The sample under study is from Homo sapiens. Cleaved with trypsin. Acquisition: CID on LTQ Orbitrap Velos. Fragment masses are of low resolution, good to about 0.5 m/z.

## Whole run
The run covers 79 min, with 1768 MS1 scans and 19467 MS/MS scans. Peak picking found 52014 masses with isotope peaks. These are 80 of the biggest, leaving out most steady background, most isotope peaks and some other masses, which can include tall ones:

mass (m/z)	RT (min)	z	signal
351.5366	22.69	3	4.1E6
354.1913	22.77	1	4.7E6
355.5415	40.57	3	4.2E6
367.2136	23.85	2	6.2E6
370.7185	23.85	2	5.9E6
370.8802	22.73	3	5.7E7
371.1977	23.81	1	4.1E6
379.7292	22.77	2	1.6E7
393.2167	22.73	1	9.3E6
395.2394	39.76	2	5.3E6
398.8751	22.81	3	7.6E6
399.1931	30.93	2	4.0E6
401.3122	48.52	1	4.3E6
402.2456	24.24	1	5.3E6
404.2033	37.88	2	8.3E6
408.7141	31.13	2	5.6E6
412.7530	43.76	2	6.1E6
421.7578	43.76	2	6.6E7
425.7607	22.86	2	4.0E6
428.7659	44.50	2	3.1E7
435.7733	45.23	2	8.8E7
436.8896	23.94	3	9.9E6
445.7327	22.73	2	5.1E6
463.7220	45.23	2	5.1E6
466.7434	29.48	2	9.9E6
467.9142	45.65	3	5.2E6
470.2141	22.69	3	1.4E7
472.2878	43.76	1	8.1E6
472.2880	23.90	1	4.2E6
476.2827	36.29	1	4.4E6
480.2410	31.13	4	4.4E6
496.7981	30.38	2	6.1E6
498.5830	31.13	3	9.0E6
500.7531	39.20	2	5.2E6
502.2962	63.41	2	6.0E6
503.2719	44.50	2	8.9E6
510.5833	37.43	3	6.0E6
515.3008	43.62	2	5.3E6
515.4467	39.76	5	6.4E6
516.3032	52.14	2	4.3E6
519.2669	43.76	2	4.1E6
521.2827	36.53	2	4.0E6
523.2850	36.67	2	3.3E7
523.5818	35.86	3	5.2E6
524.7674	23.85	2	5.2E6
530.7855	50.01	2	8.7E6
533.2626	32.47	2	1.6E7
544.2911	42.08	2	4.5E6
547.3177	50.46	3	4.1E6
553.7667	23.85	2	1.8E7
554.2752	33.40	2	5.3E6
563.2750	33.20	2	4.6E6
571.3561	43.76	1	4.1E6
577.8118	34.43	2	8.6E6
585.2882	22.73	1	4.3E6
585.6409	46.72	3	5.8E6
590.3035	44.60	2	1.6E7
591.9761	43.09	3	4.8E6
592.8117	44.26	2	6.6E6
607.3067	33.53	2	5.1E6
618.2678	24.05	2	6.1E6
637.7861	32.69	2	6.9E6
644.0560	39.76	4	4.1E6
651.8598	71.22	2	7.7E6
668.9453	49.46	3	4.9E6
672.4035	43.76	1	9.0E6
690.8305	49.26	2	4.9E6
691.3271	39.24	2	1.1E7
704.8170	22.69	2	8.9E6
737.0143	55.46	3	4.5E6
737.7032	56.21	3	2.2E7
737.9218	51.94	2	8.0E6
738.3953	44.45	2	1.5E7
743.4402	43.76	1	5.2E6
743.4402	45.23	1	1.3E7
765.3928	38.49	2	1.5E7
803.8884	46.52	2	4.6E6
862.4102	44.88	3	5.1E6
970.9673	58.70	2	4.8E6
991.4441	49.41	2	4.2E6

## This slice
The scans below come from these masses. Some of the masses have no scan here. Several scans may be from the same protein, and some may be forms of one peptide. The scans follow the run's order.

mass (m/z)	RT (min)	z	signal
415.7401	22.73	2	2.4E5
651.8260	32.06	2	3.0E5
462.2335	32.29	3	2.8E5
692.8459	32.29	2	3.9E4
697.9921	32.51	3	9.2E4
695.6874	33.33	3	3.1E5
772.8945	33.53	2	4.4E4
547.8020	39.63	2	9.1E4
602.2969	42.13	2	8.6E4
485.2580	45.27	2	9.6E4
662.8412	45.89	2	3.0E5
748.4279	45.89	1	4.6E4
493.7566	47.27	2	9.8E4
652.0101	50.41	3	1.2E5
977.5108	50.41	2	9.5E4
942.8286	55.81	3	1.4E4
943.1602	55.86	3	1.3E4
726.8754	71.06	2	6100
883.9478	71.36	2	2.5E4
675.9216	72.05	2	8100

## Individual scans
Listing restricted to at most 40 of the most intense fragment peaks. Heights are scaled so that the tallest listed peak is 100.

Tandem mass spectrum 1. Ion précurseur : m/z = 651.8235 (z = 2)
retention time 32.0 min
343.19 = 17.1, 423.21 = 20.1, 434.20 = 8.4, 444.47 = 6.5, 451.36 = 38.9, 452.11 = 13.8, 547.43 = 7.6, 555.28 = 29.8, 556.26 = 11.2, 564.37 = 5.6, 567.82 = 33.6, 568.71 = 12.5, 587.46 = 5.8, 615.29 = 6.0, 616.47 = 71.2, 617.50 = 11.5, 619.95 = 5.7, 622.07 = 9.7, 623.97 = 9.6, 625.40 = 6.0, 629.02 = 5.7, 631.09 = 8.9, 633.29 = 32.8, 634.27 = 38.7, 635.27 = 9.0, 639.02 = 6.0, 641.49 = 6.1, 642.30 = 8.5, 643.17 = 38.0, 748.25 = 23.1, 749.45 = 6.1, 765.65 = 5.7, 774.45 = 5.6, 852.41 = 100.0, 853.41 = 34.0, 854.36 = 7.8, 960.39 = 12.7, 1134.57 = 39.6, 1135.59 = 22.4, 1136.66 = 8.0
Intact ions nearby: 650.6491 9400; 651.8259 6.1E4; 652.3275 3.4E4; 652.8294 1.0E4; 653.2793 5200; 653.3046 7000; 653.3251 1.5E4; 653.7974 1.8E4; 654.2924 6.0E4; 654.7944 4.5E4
Top candidate: APPGQPAEPDAPR 90%
Peak assignments:
m/z 343.19: y3
m/z 423.21: a5
m/z 434.20: b5-NH3
m/z 451.36: b5
m/z 555.28: y5
m/z 556.26: y5 isotope
m/z 567.82: y11 2+
m/z 616.47: y12 2+
m/z 643.17: prec-H2O 2+
m/z 748.25: b8
m/z 749.45: b8 isotope
m/z 852.41: y8
m/z 853.41: y8 isotope
m/z 960.39: b10
m/z 1134.57: y11
m/z 1135.59: y11 isotope

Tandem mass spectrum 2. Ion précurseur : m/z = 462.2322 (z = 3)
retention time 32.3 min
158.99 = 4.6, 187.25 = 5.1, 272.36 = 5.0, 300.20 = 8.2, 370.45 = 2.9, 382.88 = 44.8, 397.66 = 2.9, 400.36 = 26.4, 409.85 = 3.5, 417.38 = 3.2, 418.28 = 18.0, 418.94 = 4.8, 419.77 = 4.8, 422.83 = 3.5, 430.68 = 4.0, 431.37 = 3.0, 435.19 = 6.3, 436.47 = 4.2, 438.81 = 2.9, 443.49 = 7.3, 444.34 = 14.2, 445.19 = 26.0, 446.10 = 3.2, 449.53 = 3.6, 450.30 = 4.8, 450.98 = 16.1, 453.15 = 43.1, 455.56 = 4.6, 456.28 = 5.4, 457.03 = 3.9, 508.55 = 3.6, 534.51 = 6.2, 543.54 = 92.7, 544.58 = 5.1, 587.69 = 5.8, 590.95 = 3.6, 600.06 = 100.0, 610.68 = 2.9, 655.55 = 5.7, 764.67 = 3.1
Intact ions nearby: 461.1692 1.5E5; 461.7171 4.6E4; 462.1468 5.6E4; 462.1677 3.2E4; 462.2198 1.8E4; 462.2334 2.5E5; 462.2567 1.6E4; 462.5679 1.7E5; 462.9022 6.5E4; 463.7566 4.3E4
Top candidate: GEIYSPGAGHPATK 85% or something unlisted 15%
Peak assignments:
m/z 158.99: a2
m/z 187.25: b2
m/z 300.20: b3
m/z 400.36: y12 3+
m/z 418.28: y9 2+
m/z 445.19: b4-H2O
m/z 446.10: b4-H2O isotope
m/z 543.54: y11 2+
m/z 600.06: y12 2+

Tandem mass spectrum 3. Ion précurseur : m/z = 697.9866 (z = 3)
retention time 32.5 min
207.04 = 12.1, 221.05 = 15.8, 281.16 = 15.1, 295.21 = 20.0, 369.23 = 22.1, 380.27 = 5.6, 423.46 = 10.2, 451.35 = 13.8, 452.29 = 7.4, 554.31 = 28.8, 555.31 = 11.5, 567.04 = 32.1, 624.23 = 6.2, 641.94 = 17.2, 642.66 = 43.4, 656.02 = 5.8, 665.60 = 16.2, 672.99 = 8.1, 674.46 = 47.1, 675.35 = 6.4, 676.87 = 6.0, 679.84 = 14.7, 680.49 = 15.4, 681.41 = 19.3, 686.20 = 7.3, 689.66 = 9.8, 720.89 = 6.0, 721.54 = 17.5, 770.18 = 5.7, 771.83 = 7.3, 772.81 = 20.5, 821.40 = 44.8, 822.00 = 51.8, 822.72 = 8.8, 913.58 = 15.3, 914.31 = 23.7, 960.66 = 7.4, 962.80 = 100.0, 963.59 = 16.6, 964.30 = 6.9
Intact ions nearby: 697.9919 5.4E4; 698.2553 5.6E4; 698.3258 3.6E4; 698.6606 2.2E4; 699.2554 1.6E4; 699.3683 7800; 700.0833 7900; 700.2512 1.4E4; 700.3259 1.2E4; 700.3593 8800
Compared with scan 1, this peptide measures about 789.31 Da heavier. The peaks in common include that scan's b5 and b10. Shifted by that mass, divided by the ion's charge: that scan's y11 2+ to 962.80 (y19 2+ here).
Top candidate: APPGQPAEPDAPRSS[Phospho]PGPGAR 85% or APPGQPAEPDAPRS[Phospho]SPGPGAR 10%
The fragments leave the site open.
Peak assignments (top candidate):
m/z 295.21: a4
m/z 423.46: b9 2+ or a5
m/z 451.35: b5
m/z 554.31: y6
m/z 555.31: y6 isotope
m/z 567.04: y11 2+
m/z 665.60: prec-H3PO4 3+
m/z 672.99: y13 2+
m/z 674.46: y20 3+
m/z 720.89: b15-H3PO4 2+
m/z 772.81: y15 2+ or y16-H3PO4 2+
m/z 821.40: y16 2+
m/z 913.58: y19-H3PO4 2+
m/z 914.31: y18 2+
m/z 960.66: b10
m/z 962.80: y19 2+
m/z 964.30: y9

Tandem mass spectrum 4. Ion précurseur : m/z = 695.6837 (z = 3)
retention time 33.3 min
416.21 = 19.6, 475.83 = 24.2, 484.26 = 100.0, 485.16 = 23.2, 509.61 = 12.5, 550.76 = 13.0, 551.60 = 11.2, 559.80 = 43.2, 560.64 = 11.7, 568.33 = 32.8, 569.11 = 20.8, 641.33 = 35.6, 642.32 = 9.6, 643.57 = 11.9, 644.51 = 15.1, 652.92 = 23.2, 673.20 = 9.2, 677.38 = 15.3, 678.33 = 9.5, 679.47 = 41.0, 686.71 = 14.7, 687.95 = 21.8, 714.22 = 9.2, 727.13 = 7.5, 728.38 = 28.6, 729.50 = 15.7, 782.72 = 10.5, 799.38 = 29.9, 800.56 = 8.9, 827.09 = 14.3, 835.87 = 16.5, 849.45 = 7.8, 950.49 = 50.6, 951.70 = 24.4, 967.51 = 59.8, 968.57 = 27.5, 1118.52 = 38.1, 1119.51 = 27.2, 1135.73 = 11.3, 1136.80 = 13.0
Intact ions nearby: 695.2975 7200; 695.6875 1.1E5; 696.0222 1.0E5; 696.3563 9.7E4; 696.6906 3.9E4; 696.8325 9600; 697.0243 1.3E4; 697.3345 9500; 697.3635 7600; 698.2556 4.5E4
Top candidate: TPADRGPSPAPAPAASPQPGSR 90%
Peak assignments:
m/z 416.21: y4
m/z 475.83: b10 2+
m/z 484.26: y10 2+
m/z 550.76: b12-H2O 2+
m/z 559.80: b12 2+
m/z 568.33: y12 2+
m/z 641.33: y6
m/z 642.32: y6 isotope
m/z 677.38: b7-H2O
m/z 679.47: b15 2+
m/z 728.38: y7
m/z 729.50: y7 isotope
m/z 799.38: y8
m/z 800.56: y8 isotope
m/z 835.87: b18 2+
m/z 950.49: b10
m/z 967.51: y10
m/z 968.57: y10 isotope
m/z 1118.52: b12
m/z 1119.51: b12 isotope
m/z 1135.73: y12

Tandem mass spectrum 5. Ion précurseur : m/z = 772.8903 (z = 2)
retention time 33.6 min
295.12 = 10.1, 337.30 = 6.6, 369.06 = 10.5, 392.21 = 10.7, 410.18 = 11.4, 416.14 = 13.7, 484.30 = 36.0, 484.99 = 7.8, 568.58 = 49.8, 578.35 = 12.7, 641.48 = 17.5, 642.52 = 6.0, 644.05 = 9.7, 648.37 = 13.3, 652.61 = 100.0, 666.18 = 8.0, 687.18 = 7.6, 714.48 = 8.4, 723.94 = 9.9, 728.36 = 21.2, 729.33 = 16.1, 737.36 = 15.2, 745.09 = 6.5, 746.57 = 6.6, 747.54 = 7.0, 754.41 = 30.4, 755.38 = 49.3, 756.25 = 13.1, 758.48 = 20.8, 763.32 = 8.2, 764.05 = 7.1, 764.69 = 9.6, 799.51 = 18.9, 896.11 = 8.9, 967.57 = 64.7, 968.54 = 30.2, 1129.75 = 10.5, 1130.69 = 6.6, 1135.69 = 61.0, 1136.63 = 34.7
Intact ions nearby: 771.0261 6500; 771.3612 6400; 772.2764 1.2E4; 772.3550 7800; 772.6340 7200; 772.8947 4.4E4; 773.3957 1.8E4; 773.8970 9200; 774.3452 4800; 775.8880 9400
Against scan 4, this peptide measures about 540.26 Da lighter. Shared peaks include that scan's y4, y6, y7, y8, y10, y10 2+, y12 and y12 2+. Shifted by that mass: that scan's b10 to 410.18 (b5 here), b12 to 578.35 (b7 here).
Top candidate: GPSPAPAPAASPQPGSR 90%
Peak assignments:
m/z 392.21: b5-H2O
m/z 410.18: b5
m/z 416.14: y4
m/z 484.30: y10 2+
m/z 568.58: y12 2+
m/z 578.35: b7
m/z 641.48: y6
m/z 642.52: y6 isotope
m/z 652.61: y14 2+
m/z 687.18: y15-H2O 2+
m/z 728.36: y7
m/z 746.57: b9
m/z 764.05: prec-H2O 2+
m/z 799.51: y8
m/z 967.57: y10
m/z 968.54: y10 isotope
m/z 1129.75: b13
m/z 1130.69: b13 isotope
m/z 1135.69: y12
m/z 1136.63: y12 isotope

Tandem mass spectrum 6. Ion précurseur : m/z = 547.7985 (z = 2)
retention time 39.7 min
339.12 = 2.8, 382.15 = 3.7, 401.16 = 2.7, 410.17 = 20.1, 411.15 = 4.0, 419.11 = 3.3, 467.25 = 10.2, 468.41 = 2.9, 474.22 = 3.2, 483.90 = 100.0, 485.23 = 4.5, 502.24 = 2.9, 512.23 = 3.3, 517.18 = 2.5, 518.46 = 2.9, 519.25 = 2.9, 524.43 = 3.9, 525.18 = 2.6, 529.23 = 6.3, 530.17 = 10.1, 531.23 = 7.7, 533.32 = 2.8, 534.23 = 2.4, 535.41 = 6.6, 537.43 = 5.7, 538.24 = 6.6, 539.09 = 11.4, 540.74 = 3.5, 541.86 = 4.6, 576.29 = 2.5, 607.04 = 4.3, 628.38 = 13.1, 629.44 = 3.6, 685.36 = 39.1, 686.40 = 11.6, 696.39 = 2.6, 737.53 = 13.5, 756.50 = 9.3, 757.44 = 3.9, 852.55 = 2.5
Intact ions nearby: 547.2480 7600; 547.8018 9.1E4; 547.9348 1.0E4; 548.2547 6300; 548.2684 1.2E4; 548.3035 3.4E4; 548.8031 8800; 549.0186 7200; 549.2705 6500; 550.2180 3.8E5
Top candidate: GAPLAGPGVEAR 99%
Peak assignments:
m/z 339.12: b4
m/z 382.15: a5
m/z 410.17: b5
m/z 411.15: b5 isotope
m/z 467.25: b6
m/z 468.41: b6 isotope
m/z 474.22: y4
m/z 483.90: y10 2+
m/z 539.09: prec-H2O 2+
m/z 628.38: y6
m/z 629.44: y6 isotope
m/z 685.36: y7
m/z 686.40: y7 isotope
m/z 756.50: y8
m/z 757.44: y8 isotope
m/z 852.55: y9-NH3

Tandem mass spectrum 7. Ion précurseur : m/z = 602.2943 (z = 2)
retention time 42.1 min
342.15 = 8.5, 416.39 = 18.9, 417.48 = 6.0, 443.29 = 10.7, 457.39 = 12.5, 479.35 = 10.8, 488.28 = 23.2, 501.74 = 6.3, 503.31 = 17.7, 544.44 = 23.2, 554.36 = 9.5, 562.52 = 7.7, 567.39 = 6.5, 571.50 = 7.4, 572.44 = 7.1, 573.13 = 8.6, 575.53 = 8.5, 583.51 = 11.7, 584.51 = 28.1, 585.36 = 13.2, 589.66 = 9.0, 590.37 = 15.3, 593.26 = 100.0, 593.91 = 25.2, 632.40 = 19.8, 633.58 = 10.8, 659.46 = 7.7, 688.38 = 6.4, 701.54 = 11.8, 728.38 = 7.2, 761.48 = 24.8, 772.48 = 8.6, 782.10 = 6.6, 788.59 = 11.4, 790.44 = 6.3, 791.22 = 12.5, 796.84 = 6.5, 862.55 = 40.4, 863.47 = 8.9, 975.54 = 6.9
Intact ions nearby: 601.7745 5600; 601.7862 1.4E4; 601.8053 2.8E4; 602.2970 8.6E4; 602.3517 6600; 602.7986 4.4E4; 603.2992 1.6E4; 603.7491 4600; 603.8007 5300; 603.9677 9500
Top candidate: DLLTEESPSGR 99%
Peak assignments:
m/z 342.15: b3
m/z 416.39: y4
m/z 417.48: y4 isotope
m/z 443.29: b4
m/z 488.28: y9 2+
m/z 503.31: y5
m/z 554.36: b5-H2O
m/z 593.26: prec-H2O 2+
m/z 632.40: y6
m/z 633.58: y6 isotope
m/z 701.54: b6
m/z 761.48: y7
m/z 788.59: b7
m/z 862.55: y8
m/z 863.47: y8 isotope
m/z 975.54: y9

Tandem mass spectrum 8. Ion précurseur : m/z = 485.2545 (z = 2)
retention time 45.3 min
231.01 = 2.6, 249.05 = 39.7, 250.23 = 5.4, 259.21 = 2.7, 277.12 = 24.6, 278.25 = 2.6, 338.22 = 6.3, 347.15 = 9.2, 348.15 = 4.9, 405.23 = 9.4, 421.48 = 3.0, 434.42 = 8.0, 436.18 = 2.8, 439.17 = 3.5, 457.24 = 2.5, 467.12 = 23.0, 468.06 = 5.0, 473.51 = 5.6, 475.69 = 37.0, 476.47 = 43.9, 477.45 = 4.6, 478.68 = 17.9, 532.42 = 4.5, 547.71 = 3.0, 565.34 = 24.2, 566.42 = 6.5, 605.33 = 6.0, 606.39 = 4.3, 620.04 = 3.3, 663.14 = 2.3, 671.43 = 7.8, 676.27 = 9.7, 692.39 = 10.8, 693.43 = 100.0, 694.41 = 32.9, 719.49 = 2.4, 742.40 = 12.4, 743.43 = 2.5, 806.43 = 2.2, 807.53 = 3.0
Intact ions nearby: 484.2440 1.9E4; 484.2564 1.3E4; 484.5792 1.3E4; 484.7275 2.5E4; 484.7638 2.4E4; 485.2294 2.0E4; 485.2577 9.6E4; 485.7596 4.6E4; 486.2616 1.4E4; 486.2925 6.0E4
Top candidate: YLQMSSLK 99%
Peak assignments:
m/z 249.05: a2
m/z 259.21: b2-H2O
m/z 277.12: b2
m/z 347.15: y3
m/z 405.23: b3
m/z 434.42: y4
m/z 476.47: prec-H2O 2+
m/z 565.34: y5
m/z 566.42: y5 isotope
m/z 605.33: b5-H2O
m/z 676.27: y6-NH3
m/z 692.39: b6-H2O
m/z 693.43: y6
m/z 694.41: y6 isotope

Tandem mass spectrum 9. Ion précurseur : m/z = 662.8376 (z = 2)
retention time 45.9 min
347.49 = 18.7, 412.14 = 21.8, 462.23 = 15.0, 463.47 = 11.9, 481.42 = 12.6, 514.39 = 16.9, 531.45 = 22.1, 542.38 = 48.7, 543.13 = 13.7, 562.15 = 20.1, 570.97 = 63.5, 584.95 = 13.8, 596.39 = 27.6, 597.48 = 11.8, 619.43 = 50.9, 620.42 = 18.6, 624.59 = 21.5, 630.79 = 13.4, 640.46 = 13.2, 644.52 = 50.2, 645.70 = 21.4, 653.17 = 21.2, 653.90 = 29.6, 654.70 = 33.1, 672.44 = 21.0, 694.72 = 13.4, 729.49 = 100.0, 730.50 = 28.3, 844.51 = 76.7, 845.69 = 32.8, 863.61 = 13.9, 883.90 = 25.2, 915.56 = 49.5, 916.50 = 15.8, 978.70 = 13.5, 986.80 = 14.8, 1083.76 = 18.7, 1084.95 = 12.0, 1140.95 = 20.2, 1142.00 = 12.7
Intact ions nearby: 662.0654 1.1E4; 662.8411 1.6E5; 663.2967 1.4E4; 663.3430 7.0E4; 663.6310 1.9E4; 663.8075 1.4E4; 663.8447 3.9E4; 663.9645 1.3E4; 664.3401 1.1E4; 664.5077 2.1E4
Top candidate: SPGPAADGPIDLSK 99%
Peak assignments:
m/z 462.23: y4
m/z 481.42: b6
m/z 542.38: y11 2+
m/z 570.97: y12 2+
m/z 596.39: b7
m/z 597.48: b7 isotope
m/z 619.43: y13 2+
m/z 653.90: prec-H2O 2+
m/z 672.44: y6
m/z 729.49: y7
m/z 730.50: y7 isotope
m/z 844.51: y8
m/z 845.69: y8 isotope
m/z 863.61: b10
m/z 915.56: y9
m/z 916.50: y9 isotope
m/z 1083.76: y11
m/z 1084.95: y11 isotope

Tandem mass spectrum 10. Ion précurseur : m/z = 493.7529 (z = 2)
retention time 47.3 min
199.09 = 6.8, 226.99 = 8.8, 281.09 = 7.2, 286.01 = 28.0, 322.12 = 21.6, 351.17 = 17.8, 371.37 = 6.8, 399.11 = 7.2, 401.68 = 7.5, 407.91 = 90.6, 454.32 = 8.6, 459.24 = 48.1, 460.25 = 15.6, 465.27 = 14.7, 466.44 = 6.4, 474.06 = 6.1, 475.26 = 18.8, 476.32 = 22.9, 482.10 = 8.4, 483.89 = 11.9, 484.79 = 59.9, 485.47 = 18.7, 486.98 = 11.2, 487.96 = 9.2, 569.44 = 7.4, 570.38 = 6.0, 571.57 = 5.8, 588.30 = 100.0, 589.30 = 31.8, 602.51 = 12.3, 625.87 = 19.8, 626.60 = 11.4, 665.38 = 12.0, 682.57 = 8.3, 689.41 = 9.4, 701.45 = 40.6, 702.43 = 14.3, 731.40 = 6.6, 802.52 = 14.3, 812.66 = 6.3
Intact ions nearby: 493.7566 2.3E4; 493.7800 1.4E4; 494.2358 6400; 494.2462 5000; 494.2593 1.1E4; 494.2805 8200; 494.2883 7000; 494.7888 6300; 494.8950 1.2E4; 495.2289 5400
Top candidate: GDLLEHFR 99%
Peak assignments:
m/z 286.01: b3
m/z 322.12: y2
m/z 351.17: y5 2+
m/z 371.37: a4
m/z 399.11: b4
m/z 407.91: y6 2+
m/z 459.24: y3
m/z 460.25: y3 isotope
m/z 465.27: y7 2+
m/z 484.79: prec-H2O 2+
m/z 588.30: y4
m/z 589.30: y4 isotope
m/z 665.38: b6
m/z 701.45: y5
m/z 702.43: y5 isotope

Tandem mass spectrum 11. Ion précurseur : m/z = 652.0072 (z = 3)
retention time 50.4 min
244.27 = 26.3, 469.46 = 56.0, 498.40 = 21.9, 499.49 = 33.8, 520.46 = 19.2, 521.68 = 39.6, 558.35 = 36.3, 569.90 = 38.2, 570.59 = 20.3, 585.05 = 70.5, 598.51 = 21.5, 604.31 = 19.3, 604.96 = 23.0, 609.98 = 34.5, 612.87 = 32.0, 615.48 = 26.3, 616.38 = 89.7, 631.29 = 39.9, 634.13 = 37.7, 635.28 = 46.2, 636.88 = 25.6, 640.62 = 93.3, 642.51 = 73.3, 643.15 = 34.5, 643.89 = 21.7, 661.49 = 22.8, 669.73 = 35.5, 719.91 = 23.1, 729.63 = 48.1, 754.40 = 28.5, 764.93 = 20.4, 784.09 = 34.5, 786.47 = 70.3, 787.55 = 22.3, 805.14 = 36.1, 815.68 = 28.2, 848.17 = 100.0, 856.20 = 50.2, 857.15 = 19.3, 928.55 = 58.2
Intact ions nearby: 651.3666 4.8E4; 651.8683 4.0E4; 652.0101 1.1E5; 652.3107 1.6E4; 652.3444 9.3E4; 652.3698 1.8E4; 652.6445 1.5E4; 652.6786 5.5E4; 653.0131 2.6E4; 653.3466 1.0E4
Top candidate: LQQGAGAGAGGAQTGLFPGAPK 90%
Peak assignments:
m/z 244.27: y2
m/z 469.46: y5
m/z 498.40: b5
m/z 585.05: b14 2+
m/z 604.31: b15-H2O 2+
m/z 616.38: y6
m/z 669.73: b16 2+
m/z 719.91: y17-H2O 2+
m/z 754.40: b9
m/z 786.47: y8
m/z 787.55: y8 isotope
m/z 856.20: b20 2+

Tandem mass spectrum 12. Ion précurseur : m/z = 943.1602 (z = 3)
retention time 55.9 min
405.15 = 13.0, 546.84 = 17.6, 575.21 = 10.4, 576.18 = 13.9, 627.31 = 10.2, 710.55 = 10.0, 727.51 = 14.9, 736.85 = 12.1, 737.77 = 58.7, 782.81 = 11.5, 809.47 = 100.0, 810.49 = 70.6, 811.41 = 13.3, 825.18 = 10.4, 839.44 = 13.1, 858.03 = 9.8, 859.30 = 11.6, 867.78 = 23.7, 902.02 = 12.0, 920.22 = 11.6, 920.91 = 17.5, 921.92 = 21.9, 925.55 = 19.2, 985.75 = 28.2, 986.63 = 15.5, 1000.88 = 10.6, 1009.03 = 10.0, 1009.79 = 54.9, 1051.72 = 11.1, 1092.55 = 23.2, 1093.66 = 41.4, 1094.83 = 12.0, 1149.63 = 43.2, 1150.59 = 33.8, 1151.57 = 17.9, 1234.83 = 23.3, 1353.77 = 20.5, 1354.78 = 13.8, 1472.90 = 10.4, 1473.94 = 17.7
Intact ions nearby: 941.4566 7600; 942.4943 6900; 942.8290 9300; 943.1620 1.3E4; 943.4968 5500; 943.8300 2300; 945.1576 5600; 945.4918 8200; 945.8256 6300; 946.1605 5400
Top candidate: SIKVEAVEEPEAAPILGPGEPGPQAPSR as its M+2 isotope 90%
Peak assignments:
m/z 546.84: y11 2+
m/z 710.55: b7-NH3
m/z 727.51: b7
m/z 736.85: y15 2+
m/z 782.81: b15 2+
m/z 809.47: y8
m/z 839.44: b16 2+ or b8-NH3
m/z 867.78: b17 2+
m/z 920.91: y19 2+
m/z 985.75: y20 2+
m/z 1009.03: b20 2+
m/z 1092.55: y11
m/z 1149.63: y12
m/z 1150.59: y12 isotope
m/z 1353.77: b13
m/z 1354.78: b13 isotope
m/z 1472.90: y15

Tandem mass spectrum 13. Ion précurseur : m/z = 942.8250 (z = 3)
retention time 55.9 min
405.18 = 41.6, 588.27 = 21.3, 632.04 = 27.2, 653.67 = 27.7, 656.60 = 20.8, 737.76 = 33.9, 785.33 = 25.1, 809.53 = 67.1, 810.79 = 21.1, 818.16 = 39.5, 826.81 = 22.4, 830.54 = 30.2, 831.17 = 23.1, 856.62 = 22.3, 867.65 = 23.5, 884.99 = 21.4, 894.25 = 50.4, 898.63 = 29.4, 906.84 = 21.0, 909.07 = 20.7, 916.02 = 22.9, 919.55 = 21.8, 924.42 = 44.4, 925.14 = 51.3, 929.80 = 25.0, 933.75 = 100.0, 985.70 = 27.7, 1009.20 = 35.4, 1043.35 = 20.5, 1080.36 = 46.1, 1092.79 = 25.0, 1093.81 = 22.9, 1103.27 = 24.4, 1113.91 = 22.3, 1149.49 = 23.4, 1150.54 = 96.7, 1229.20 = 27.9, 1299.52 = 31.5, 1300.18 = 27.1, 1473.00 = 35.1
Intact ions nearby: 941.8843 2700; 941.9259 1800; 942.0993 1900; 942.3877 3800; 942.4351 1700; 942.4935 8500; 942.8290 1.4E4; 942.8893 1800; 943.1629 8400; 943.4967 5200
Top candidate: SIKVEAVEEPEAAPILGPGEPGPQAPSR as its M+1 isotope 90%
Peak assignments:
m/z 632.04: y13 2+
m/z 809.53: y8
m/z 856.62: b8
m/z 867.65: b17 2+
m/z 916.02: b18 2+
m/z 985.70: b9 or y20 2+
m/z 1009.20: b20 2+
m/z 1092.79: y11
m/z 1149.49: y12
m/z 1473.00: y15

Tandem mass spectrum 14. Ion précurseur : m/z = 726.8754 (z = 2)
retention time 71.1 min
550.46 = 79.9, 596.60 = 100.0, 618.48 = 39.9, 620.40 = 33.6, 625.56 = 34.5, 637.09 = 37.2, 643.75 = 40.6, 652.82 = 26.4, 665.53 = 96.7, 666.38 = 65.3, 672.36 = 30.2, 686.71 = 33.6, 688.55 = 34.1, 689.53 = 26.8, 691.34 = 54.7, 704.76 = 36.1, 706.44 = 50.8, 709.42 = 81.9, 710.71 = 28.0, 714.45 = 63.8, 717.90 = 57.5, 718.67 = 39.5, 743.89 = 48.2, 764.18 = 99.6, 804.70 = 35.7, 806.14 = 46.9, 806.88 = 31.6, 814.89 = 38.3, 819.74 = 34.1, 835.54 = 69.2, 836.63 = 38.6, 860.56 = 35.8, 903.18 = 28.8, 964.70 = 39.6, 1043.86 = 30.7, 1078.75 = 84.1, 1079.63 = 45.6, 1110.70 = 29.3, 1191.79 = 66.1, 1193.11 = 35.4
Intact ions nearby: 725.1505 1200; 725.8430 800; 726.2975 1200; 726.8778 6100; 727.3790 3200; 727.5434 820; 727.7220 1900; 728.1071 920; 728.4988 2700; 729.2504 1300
Top candidate: NFLNEAVDYVIR 99%
Peak assignments:
m/z 550.46: y4
m/z 596.60: y10 2+
m/z 618.48: b5
m/z 665.53: y5
m/z 717.90: prec-H2O 2+
m/z 835.54: y7
m/z 836.63: y7 isotope
m/z 964.70: y8
m/z 1078.75: y9
m/z 1079.63: y9 isotope
m/z 1191.79: y10

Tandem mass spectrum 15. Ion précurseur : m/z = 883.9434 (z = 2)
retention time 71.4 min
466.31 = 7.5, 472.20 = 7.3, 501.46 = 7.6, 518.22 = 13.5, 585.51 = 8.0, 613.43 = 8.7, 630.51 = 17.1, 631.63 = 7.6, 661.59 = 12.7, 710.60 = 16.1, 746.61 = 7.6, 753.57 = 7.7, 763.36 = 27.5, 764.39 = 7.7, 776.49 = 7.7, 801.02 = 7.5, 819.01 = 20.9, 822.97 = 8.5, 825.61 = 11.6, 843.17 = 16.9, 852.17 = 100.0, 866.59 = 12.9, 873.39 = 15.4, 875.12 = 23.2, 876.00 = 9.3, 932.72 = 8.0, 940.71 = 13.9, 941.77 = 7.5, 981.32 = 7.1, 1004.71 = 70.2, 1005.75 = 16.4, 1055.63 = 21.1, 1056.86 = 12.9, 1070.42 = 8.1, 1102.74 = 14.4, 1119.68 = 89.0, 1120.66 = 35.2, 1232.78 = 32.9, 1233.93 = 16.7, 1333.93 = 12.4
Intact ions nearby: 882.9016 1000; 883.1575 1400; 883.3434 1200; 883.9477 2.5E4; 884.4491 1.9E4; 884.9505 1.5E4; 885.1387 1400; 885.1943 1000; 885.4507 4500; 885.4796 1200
Top candidate: unidentified

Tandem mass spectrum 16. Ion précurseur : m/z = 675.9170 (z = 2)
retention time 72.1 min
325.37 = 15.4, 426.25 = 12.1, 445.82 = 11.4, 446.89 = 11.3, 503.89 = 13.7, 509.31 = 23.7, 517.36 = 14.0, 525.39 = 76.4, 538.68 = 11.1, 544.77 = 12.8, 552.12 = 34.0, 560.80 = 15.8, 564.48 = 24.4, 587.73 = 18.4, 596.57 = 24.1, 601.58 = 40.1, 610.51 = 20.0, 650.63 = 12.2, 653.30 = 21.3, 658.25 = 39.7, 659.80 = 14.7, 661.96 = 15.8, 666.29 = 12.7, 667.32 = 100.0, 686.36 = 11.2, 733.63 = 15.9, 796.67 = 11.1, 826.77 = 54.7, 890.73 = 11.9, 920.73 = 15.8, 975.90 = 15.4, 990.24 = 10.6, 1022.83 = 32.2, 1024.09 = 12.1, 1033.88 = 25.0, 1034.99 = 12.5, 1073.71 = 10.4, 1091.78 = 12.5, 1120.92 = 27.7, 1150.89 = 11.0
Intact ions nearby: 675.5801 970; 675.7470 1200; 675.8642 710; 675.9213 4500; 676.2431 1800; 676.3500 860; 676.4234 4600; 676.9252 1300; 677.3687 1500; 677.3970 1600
Top candidate: VTKPVPAGGLLSVL 99%
Peak assignments:
m/z 426.25: b4
m/z 525.39: b5
m/z 544.77: y5
m/z 601.58: y6
m/z 658.25: y7
m/z 667.32: prec-H2O 2+
m/z 733.63: b8-NH3
m/z 826.77: y9
m/z 920.73: b10
m/z 1022.83: y11
m/z 1033.88: b11
m/z 1034.99: b11 isotope
m/z 1120.92: b12
m/z 1150.89: y12

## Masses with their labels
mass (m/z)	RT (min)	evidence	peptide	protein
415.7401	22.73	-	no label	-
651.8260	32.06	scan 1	APPGQPAEPDAPR	ZFPM1
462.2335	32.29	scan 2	GEIYSPGAGHPATK	ZFPM1
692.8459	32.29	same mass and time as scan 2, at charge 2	GEIYSPGAGHPATK	ZFPM1
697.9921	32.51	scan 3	APPGQPAEPDAPRSS[Phospho]PGPGAR (site uncertain)	ZFPM1
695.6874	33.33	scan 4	TPADRGPSPAPAPAASPQPGSR	ZFPM1
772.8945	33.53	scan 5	GPSPAPAPAASPQPGSR	ZFPM1
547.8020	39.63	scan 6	GAPLAGPGVEAR	ZFPM1
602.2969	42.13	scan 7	DLLTEESPSGR	TTC3
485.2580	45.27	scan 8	YLQMSSLK	-
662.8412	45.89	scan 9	SPGPAADGPIDLSK	ZFPM1
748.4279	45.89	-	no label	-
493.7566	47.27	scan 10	GDLLEHFR	ZFPM1
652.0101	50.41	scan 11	LQQGAGAGAGGAQTGLFPGAPK	ZFPM1
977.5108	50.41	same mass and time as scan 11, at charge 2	LQQGAGAGAGGAQTGLFPGAPK	ZFPM1
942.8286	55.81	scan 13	SIKVEAVEEPEAAPILGPGEPGPQAPSR as its M+1 isotope	ZFPM1
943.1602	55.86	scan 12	SIKVEAVEEPEAAPILGPGEPGPQAPSR as its M+2 isotope	ZFPM1
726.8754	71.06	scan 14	NFLNEAVDYVIR	TTC3
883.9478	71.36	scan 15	no label	-
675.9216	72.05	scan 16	VTKPVPAGGLLSVL	ZFPM1

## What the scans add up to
- Scans 1, 2, 3, 4, 5, 6, 9, 10, 11, 12, 13 and 16: 11 peptides of Zinc finger protein ZFPM1 (ZFPM1, Q8IX07). These scans cover residues 176-189, 380-393, 461-488, 554-575, 624-644, 786-799, 867-874 and 882-915 of its 1006 residues.
- Scans 7 and 14: 2 peptides of E3 ubiquitin-protein ligase TTC3 (TTC3, P53804). These scans cover residues 864-875 and 2000-2010 of its 2025 residues.